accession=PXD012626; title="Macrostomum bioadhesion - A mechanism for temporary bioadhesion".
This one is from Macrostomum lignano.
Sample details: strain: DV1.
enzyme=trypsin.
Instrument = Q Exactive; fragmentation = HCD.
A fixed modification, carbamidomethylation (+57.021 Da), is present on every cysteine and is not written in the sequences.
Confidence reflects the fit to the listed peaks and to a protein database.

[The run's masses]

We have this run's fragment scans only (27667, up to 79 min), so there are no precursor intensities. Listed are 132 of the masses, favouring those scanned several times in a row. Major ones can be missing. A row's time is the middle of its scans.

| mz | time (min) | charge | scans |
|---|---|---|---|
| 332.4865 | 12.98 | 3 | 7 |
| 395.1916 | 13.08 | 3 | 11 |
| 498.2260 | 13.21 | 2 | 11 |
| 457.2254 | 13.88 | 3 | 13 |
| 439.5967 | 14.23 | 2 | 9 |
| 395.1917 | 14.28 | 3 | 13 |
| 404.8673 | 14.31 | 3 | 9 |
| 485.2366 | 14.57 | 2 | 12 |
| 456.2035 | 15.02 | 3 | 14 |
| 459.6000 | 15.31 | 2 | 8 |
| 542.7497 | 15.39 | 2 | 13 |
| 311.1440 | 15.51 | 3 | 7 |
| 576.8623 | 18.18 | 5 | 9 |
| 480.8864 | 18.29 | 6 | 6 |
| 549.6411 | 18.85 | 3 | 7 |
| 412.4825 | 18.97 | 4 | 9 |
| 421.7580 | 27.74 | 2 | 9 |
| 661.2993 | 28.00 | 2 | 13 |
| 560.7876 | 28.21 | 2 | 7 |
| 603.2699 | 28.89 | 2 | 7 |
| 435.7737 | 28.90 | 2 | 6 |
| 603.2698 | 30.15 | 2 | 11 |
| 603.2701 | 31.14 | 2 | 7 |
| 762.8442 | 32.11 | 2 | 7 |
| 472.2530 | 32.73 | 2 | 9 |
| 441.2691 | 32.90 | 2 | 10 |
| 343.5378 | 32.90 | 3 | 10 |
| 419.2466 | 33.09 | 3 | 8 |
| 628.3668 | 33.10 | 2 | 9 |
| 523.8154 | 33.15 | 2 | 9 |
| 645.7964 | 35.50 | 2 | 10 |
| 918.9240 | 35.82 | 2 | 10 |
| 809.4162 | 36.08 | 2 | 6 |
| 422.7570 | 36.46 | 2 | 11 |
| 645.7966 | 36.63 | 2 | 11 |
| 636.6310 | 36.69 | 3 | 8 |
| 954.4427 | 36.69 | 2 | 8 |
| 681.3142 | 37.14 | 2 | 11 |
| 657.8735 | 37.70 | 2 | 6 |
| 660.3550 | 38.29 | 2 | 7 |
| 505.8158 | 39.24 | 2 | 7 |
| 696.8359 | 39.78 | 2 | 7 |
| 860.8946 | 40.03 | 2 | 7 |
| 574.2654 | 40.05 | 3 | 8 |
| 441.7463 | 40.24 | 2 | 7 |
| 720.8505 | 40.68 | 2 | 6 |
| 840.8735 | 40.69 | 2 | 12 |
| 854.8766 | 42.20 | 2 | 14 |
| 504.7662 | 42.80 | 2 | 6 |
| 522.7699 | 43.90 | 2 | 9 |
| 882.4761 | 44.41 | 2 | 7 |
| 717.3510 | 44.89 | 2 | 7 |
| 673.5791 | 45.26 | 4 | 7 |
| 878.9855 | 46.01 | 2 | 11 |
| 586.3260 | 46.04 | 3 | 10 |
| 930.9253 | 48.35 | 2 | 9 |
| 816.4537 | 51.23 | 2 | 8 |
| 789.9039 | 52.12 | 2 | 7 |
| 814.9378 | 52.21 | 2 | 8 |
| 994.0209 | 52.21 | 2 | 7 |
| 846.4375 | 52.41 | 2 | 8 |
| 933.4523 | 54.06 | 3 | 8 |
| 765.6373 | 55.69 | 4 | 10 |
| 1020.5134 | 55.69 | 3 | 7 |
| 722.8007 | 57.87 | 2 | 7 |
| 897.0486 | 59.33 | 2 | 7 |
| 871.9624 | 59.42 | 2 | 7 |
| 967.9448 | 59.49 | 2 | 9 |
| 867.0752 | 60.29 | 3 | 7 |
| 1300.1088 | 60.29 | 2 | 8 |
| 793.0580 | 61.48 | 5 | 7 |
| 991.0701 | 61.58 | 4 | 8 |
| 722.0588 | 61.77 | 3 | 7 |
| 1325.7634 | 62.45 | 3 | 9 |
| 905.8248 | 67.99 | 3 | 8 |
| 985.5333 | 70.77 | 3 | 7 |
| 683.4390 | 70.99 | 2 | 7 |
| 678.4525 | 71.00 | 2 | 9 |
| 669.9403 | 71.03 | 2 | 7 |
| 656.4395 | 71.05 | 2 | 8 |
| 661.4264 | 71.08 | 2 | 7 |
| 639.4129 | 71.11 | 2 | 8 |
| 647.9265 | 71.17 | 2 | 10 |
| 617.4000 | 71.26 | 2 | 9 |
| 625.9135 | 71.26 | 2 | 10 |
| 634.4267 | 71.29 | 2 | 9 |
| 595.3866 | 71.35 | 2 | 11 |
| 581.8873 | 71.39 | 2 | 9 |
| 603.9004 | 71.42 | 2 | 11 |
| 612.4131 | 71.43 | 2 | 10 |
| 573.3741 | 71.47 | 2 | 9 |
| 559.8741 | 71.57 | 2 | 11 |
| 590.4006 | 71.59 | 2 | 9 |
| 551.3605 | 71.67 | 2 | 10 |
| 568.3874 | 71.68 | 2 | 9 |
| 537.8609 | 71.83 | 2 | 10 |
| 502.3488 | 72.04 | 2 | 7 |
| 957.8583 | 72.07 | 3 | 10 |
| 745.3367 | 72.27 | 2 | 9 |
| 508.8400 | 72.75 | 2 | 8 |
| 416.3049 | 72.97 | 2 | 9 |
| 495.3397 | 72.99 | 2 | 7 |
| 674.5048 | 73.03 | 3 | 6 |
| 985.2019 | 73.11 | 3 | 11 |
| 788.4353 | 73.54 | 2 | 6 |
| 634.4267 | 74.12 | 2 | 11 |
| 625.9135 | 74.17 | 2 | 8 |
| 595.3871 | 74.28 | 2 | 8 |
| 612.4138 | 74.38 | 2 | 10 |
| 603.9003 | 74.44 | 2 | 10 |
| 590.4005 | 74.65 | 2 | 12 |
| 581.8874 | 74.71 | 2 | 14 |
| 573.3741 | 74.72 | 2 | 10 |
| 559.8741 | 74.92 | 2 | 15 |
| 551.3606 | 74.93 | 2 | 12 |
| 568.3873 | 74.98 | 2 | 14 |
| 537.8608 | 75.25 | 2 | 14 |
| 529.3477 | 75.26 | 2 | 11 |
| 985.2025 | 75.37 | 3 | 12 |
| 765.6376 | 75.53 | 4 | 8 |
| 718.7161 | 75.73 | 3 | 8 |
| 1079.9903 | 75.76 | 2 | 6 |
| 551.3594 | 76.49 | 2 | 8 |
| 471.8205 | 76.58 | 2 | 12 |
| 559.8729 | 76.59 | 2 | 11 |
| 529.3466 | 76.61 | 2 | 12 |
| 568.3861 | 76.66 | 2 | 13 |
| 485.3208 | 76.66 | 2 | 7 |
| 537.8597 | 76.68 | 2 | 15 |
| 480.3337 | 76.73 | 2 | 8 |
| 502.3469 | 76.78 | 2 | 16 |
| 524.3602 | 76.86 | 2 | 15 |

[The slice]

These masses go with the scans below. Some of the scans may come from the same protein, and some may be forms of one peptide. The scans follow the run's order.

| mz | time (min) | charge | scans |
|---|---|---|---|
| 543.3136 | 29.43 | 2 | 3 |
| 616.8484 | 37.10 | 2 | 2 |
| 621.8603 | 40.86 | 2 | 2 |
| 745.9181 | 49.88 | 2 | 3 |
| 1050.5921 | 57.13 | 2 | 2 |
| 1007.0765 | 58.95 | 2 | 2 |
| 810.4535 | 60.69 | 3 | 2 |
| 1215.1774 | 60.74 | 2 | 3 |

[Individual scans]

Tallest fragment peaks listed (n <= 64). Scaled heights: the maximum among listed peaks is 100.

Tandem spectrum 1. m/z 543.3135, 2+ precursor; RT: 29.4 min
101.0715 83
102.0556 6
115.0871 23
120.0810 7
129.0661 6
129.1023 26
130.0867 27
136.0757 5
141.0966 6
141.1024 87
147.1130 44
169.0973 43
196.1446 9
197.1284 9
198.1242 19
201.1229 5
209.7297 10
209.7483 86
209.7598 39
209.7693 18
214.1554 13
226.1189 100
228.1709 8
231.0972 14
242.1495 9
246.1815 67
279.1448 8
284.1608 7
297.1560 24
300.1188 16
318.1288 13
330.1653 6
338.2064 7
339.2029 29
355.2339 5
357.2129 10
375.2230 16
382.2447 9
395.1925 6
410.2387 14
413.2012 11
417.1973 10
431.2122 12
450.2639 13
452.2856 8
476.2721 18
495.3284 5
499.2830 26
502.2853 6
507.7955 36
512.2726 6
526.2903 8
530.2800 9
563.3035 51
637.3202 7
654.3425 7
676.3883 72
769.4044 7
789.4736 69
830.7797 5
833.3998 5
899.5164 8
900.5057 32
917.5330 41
Peak assignments:
y1: 147.1130
y2: 246.1815
y3: 375.2230
y4: 476.2721
y5: 563.3035
y6: 676.3883
y7: 789.4736
y8: 917.5330
y9^2: 507.7955
b2: 169.0973
b3: 297.1560
b4: 410.2387
y1-18: 129.1023
y1-17: 130.0867
y2-18: 228.1709
y3-18: 357.2129
y8-18: 899.5164
y8-17: 900.5057
y8-18^2: 450.2639
y9-17^2: 499.2830
b3-18: 279.1448
a2: 141.1024
a4: 382.2447
internal PQ-28: 198.1242
internal LS: 201.1229
internal QI-28: 214.1554
internal PQ: 226.1189
internal TE: 231.0972
internal QI: 242.1495
internal STE-18: 300.1188
internal STE: 318.1288
internal TEV: 330.1653
internal PQI: 339.2029
internal QIL: 355.2339
internal STEV: 417.1973
internal LSTE: 431.2122
internal PQIL: 452.2856
imm. Q: 101.0715
imm. E: 102.0556
Peptide call: APQILSTEVK 0.99
Source protein: Elongation factor 1-alpha (A0A1I8GGZ6)

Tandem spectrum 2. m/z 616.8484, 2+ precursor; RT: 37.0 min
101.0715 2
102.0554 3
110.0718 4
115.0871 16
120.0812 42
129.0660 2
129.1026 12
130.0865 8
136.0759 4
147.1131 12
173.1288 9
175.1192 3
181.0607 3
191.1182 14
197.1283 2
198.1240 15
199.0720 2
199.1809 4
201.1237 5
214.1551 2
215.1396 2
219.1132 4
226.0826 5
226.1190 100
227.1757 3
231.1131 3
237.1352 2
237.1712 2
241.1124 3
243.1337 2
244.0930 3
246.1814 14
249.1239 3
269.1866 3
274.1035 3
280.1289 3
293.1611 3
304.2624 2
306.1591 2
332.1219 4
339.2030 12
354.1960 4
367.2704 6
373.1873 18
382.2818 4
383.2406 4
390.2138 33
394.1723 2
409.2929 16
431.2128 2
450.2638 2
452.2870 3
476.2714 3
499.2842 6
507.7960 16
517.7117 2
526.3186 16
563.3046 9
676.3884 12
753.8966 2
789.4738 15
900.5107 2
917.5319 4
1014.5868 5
Compared with scan 1, this peptide measures about 147.07 Da heavier. The peaks in common include that scan's y1, y2, y4, y5, y6, y7, y8 and y9^2.
Peak assignments:
y1: 147.1131
y2: 246.1814
y4: 476.2714
y5: 563.3046
y6: 676.3884
y7: 789.4738
y8: 917.5319
y9: 1014.5868
y9^2: 507.7960
b2: 219.1132
y1-18: 129.1026
y1-17: 130.0865
y8-17: 900.5107
y8-18^2: 450.2638
y9-17^2: 499.2842
a2: 191.1182
internal PQI: 339.2030
internal LSTE: 431.2128
internal PQIL: 452.2870
imm. Q: 101.0715
imm. E: 102.0554
imm. F: 120.0812
Peptide call: FAPQILSTEVK 0.99
Source protein: Elongation factor 1-alpha (A0A1I8GGZ6)

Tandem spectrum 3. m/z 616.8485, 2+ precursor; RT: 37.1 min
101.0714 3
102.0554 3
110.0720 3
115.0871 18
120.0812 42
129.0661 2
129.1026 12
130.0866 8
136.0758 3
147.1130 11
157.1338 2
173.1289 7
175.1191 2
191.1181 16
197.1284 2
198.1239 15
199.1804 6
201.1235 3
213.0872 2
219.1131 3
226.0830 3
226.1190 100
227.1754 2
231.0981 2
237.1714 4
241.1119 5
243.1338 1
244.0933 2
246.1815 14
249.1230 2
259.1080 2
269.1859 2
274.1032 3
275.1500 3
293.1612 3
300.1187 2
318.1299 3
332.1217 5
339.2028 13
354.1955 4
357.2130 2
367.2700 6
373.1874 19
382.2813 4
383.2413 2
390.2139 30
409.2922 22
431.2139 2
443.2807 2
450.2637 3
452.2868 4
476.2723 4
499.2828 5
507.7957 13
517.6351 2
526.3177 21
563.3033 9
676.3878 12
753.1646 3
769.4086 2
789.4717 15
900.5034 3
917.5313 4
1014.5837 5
Same precursor as scan 2 and at about the same time. Recurring here: scan 2's y2, y4, y5, y6, y7, y8, y9 and y9^2.
Peak assignments:
y1: 147.1130
y2: 246.1815
y4: 476.2723
y5: 563.3033
y6: 676.3878
y7: 789.4717
y8: 917.5313
y9: 1014.5837
y9^2: 507.7957
b2: 219.1131
y1-18: 129.1026
y1-17: 130.0866
y3-18: 357.2130
y8-17: 900.5034
y8-18^2: 450.2637
y9-17^2: 499.2828
a2: 191.1181
internal STE-18: 300.1187
internal STE: 318.1299
internal PQI: 339.2028
internal LSTE: 431.2139
internal PQIL: 452.2868
imm. Q: 101.0714
imm. E: 102.0554
imm. F: 120.0812
Peptide call: FAPQILSTEVK 0.99
Source protein: Elongation factor 1-alpha (A0A1I8GGZ6)

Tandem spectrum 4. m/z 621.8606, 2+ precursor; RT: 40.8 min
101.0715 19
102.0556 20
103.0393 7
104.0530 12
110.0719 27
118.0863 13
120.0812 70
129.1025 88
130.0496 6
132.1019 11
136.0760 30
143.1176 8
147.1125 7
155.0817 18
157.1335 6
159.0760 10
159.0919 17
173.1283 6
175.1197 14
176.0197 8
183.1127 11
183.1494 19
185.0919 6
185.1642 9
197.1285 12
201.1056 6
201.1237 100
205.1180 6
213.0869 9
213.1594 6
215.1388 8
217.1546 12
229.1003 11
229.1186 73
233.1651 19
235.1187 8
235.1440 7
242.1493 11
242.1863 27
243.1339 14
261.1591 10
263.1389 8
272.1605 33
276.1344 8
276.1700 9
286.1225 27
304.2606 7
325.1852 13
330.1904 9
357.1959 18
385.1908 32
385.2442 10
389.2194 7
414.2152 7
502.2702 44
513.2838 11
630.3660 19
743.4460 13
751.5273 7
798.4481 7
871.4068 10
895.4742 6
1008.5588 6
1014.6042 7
Peak assignments:
y1: 118.0863
y2: 217.1546
y5: 502.2702
y6: 630.3660
y7: 743.4460
y10: 1014.6042
b2: 229.1186
b10-18: 1008.5588
a2: 201.1237
internal TGI: 272.1605
internal PGM: 286.1225
internal PGMV: 385.1908
internal TGIL: 385.2442
internal KPGM: 414.2152
imm. E: 102.0556
imm. M: 104.0530
Peptide call: VETGILKPGMVV 0.99
Source protein: Elongation factor 1-alpha (A0A1I8GGZ6)

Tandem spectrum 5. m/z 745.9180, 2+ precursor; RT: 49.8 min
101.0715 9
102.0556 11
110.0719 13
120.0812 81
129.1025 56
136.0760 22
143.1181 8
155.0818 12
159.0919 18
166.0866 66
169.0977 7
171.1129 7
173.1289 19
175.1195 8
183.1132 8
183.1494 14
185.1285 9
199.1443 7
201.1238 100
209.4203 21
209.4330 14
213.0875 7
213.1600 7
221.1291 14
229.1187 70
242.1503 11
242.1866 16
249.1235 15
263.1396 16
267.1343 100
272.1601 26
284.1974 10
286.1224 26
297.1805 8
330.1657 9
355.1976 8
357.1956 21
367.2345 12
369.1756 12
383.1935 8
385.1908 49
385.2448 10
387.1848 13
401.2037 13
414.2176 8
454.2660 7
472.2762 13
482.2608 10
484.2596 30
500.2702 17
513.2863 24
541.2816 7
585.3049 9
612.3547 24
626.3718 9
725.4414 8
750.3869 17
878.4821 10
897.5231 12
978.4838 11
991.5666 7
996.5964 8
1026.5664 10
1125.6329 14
Compared with scan 4, the neutral mass is about 248.11 Da heavier. The peaks in common include that scan's b2. Shifted by that mass: scan 4's y5 to 750.3869 (y7 here), y6 to 878.4821 (y8 here), y7 to 991.5666 (y9 here).
Peak assignments:
y1: 166.0866
y2: 267.1343
y7: 750.3869
y8: 878.4821
y9: 991.5666
b2: 229.1187
b3: 330.1657
b4: 387.1848
b5: 500.2702
b10: 1026.5664
b11: 1125.6329
y2-18: 249.1235
b4-18: 369.1756
b5-18: 482.2608
a2: 201.1238
a5: 472.2762
internal GI-28: 143.1181
internal PG: 155.0818
internal GI: 171.1129
internal VV: 199.1443
internal LK: 242.1866
internal TGI: 272.1601
internal GIL: 284.1974
internal PGM: 286.1224
internal PGMV: 385.1908
internal TGIL: 385.2448
internal ETGI: 401.2037
internal KPGM: 414.2176
internal PGMVV: 484.2596
internal PGMVVT: 585.3049
imm. E: 102.0556
imm. F: 120.0812
Peptide call: VETGILKPGMVVTF 0.99
Source protein: Elongation factor 1-alpha (A0A1I8GGZ6)

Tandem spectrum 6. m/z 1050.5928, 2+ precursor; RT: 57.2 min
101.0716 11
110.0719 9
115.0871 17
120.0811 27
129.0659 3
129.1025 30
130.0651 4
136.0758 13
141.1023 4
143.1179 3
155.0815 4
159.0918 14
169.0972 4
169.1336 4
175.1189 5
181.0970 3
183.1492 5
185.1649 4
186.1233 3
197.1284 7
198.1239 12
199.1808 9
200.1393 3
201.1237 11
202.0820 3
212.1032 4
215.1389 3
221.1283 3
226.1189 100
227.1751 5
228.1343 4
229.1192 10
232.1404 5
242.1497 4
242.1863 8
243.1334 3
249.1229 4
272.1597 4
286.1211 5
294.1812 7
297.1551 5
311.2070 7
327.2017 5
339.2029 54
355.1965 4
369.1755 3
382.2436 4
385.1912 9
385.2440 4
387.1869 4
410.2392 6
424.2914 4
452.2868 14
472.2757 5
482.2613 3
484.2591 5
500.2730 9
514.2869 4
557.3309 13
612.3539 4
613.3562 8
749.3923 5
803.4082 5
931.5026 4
Against scan 5, this peptide measures about 609.35 Da heavier. Recurring here: that scan's b2, b4 and b5.
Peak assignments:
y5: 557.3309
b2: 229.1192
b4: 387.1869
b5: 500.2730
b6: 613.3562
b4-18: 369.1755
b5-18: 482.2613
a2: 201.1237
a5: 472.2757
imm. Q: 101.0716
imm. F: 120.0811
Peptide call: VETGILKPGMVVTFAPQILS 0.75
Source protein: Elongation factor 1-alpha (A0A1I8GGZ6), if the peptide is right

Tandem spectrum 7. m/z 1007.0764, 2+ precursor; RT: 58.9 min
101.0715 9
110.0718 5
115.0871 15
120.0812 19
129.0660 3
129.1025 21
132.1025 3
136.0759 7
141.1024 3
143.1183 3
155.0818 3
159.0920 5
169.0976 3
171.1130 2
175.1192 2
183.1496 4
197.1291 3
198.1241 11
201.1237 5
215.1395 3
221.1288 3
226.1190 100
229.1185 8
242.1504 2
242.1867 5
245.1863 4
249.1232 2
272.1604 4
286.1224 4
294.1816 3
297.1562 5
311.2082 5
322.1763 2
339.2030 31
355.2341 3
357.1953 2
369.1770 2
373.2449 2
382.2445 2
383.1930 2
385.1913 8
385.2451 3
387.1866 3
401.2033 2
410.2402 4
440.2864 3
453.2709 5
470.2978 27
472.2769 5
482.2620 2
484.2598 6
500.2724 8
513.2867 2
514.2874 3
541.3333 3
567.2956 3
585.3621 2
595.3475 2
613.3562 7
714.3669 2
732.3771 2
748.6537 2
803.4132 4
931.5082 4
Relative to scan 5, this peptide measures about 522.32 Da heavier. The peaks in common include scan 5's b2, b4 and b5.
Peak assignments:
y1: 132.1025
y2: 245.1863
y3: 373.2449
y4: 470.2978
y5: 541.3333
b2: 229.1185
b4: 387.1866
b5: 500.2724
b6: 613.3562
y3-18: 355.2341
y4-17: 453.2709
b4-18: 369.1770
b5-18: 482.2620
b6-18: 595.3475
a2: 201.1237
a5: 472.2769
a6: 585.3621
internal TGI: 272.1604
internal PGM: 286.1224
internal APQ: 297.1562
internal PQI: 339.2030
internal PGMV: 385.1913
internal TGIL: 385.2451
internal ETGI: 401.2033
internal APQI: 410.2402
internal PGMVV: 484.2598
imm. Q: 101.0715
imm. F: 120.0812
Peptide call: VETGILKPGMVVTFAPQIL 0.99
Source protein: Elongation factor 1-alpha (A0A1I8GGZ6)

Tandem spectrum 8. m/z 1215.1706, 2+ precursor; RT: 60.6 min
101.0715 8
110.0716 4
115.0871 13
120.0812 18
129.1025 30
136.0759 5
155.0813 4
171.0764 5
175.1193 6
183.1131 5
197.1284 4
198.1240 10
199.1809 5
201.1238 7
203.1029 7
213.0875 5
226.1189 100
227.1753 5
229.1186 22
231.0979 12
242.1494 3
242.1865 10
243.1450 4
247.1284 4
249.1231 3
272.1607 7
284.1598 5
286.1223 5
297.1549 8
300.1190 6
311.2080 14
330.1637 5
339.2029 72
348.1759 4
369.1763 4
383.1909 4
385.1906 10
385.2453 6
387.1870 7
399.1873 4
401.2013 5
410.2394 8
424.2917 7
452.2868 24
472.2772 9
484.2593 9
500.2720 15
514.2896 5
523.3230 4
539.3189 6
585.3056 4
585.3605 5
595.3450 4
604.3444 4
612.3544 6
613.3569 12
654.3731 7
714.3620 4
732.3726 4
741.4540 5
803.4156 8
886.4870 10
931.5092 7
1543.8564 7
Relative to scan 7, this peptide measures about 416.19 Da heavier. Recurring here: that scan's b2, b4, b5 and b6. Moved by the same mass: scan 7's y4 to 886.4870 (y8 here).
Peak assignments:
y2: 247.1284
y3: 348.1759
y8: 886.4870
b2: 229.1186
b3: 330.1637
b4: 387.1870
b5: 500.2720
b6: 613.3569
b7: 741.4540
b15: 1543.8564
b4-18: 369.1763
b6-18: 595.3450
b12-17^2: 604.3444
b13-18^2: 654.3731
a2: 201.1238
a5: 472.2772
a6: 585.3605
internal TGI: 272.1607
internal PGM: 286.1223
internal APQ: 297.1549
internal PQI: 339.2029
internal PGMV: 385.1906
internal TGIL: 385.2453
internal ETGI: 401.2013
internal APQI: 410.2394
internal PQIL: 452.2868
internal PGMVV: 484.2593
internal PQILS: 539.3189
internal PGMVVT: 585.3056
imm. Q: 101.0715
imm. F: 120.0812
Peptide call: VETGILKPGMVVTFAPQILSTEV 0.90
Source protein: Elongation factor 1-alpha (A0A1I8GGZ6)

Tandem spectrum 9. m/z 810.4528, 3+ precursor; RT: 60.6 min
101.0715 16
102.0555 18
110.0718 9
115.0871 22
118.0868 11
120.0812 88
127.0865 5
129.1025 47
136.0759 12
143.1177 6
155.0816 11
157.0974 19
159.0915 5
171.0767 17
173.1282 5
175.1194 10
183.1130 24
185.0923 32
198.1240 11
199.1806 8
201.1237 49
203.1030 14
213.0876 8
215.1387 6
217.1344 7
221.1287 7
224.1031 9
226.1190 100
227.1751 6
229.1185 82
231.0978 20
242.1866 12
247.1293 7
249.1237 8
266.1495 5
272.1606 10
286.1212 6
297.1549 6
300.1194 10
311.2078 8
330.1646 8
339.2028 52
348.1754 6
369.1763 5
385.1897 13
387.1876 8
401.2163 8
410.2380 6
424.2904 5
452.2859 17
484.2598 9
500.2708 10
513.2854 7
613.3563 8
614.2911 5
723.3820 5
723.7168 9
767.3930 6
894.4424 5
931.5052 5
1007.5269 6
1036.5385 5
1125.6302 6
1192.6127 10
The same neutral mass as scan 8, at another charge and at about the same time. Recurring here: scan 8's b2, b3, b4, b5, b6, y2 and y3.
Peak assignments:
y1: 118.0868
y2: 247.1293
y3: 348.1754
b2: 229.1185
b3: 330.1646
b4: 387.1876
b5: 500.2708
b6: 613.3563
b11: 1125.6302
b4-18: 369.1763
a2: 201.1237
internal TGI: 272.1606
internal PGM: 286.1212
internal APQ: 297.1549
internal PQI: 339.2028
internal PGMV: 385.1897
internal APQI: 410.2380
internal PQIL: 452.2859
internal PGMVV: 484.2598
imm. Q: 101.0715
imm. E: 102.0555
imm. F: 120.0812
Peptide call: VETGILKPGMVVTFAPQILSTEV 0.90
Source protein: Elongation factor 1-alpha (A0A1I8GGZ6)

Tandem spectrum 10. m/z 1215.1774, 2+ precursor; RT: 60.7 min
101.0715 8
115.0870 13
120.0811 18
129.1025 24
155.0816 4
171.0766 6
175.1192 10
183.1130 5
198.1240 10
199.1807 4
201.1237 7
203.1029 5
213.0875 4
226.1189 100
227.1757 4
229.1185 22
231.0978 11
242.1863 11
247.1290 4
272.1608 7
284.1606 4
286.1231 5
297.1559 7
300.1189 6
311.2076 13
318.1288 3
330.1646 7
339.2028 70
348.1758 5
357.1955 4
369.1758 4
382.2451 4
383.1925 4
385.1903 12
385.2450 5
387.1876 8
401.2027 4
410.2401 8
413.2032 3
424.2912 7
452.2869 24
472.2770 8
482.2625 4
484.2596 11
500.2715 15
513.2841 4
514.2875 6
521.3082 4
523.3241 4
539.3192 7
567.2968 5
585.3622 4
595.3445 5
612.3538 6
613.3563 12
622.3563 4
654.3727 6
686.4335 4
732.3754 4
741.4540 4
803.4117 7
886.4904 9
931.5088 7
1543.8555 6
Same neutral mass as scan 9, in a different charge state and at about the same time. Recurring here: scan 9's b2, b3, b4, b5, b6, y2 and y3.
Peak assignments:
y2: 247.1290
y3: 348.1758
y8: 886.4904
b2: 229.1185
b3: 330.1646
b4: 387.1876
b5: 500.2715
b6: 613.3563
b7: 741.4540
b15: 1543.8555
b4-18: 369.1758
b5-18: 482.2625
b6-18: 595.3445
b13-18^2: 654.3727
a2: 201.1237
a5: 472.2770
a6: 585.3622
internal TGI: 272.1608
internal PGM: 286.1231
internal APQ: 297.1559
internal STE-18: 300.1189
internal STE: 318.1288
internal PQI: 339.2028
internal PGMV: 385.1903
internal TGIL: 385.2450
internal ETGI: 401.2027
internal APQI: 410.2401
internal PQIL: 452.2869
internal PGMVV: 484.2596
internal PQILS: 539.3192
imm. Q: 101.0715
imm. F: 120.0811
Peptide call: VETGILKPGMVVTFAPQILSTEV 0.90
Source protein: Elongation factor 1-alpha (A0A1I8GGZ6)

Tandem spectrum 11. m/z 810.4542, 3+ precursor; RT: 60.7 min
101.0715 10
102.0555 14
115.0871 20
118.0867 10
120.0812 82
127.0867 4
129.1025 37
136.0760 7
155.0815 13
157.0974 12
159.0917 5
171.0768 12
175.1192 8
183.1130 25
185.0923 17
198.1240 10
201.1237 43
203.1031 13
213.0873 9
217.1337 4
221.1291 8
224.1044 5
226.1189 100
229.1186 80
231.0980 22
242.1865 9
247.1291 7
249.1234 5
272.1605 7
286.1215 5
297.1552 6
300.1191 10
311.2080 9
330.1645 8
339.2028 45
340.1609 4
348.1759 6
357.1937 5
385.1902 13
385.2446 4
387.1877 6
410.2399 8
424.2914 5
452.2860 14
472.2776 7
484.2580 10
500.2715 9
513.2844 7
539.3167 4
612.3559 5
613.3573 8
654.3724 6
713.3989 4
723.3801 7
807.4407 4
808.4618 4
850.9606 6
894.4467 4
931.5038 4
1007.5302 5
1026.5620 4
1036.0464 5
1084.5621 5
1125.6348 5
The same neutral mass as scan 10, in a different charge state and at about the same time. Recurring here: scan 10's b2, b3, b4, b5, b6, y2 and y3.
Peak assignments:
y1: 118.0867
y2: 247.1291
y3: 348.1759
b2: 229.1186
b3: 330.1645
b4: 387.1877
b5: 500.2715
b6: 613.3573
b10: 1026.5620
b11: 1125.6348
b13-18^2: 654.3724
a2: 201.1237
a5: 472.2776
internal TGI: 272.1605
internal PGM: 286.1215
internal APQ: 297.1552
internal PQI: 339.2028
internal PGMV: 385.1902
internal TGIL: 385.2446
internal APQI: 410.2399
internal PQIL: 452.2860
internal PGMVV: 484.2580
internal PQILS: 539.3167
imm. Q: 101.0715
imm. E: 102.0555
imm. F: 120.0812
Peptide call: VETGILKPGMVVTFAPQILSTEV 0.85
Source protein: Elongation factor 1-alpha (A0A1I8GGZ6)

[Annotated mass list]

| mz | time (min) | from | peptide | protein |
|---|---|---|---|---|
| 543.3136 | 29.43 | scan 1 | APQILSTEVK | Elongation factor 1-alpha (A0A1I8GGZ6) |
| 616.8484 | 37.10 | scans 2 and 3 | FAPQILSTEVK | Elongation factor 1-alpha (A0A1I8GGZ6) |
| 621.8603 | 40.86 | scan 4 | VETGILKPGMVV | Elongation factor 1-alpha (A0A1I8GGZ6) |
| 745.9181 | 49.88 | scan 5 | VETGILKPGMVVTF | Elongation factor 1-alpha (A0A1I8GGZ6) |
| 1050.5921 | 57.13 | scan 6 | VETGILKPGMVVTFAPQILS (uncertain) | Elongation factor 1-alpha (A0A1I8GGZ6), if the peptide is right |
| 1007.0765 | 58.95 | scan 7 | VETGILKPGMVVTFAPQIL | Elongation factor 1-alpha (A0A1I8GGZ6) |
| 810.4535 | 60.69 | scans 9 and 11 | VETGILKPGMVVTFAPQILSTEV | Elongation factor 1-alpha (A0A1I8GGZ6) |
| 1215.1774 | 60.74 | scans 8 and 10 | VETGILKPGMVVTFAPQILSTEV | Elongation factor 1-alpha (A0A1I8GGZ6) |

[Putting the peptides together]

- Scans 1, 2, 3, 4, 5, 7, 8, 9, 10 and 11: 6 peptides of Elongation factor 1-alpha (A0A1I8GGZ6). These scans cover residues 274-297 of its 961 residues. Scan 6 may belong here too.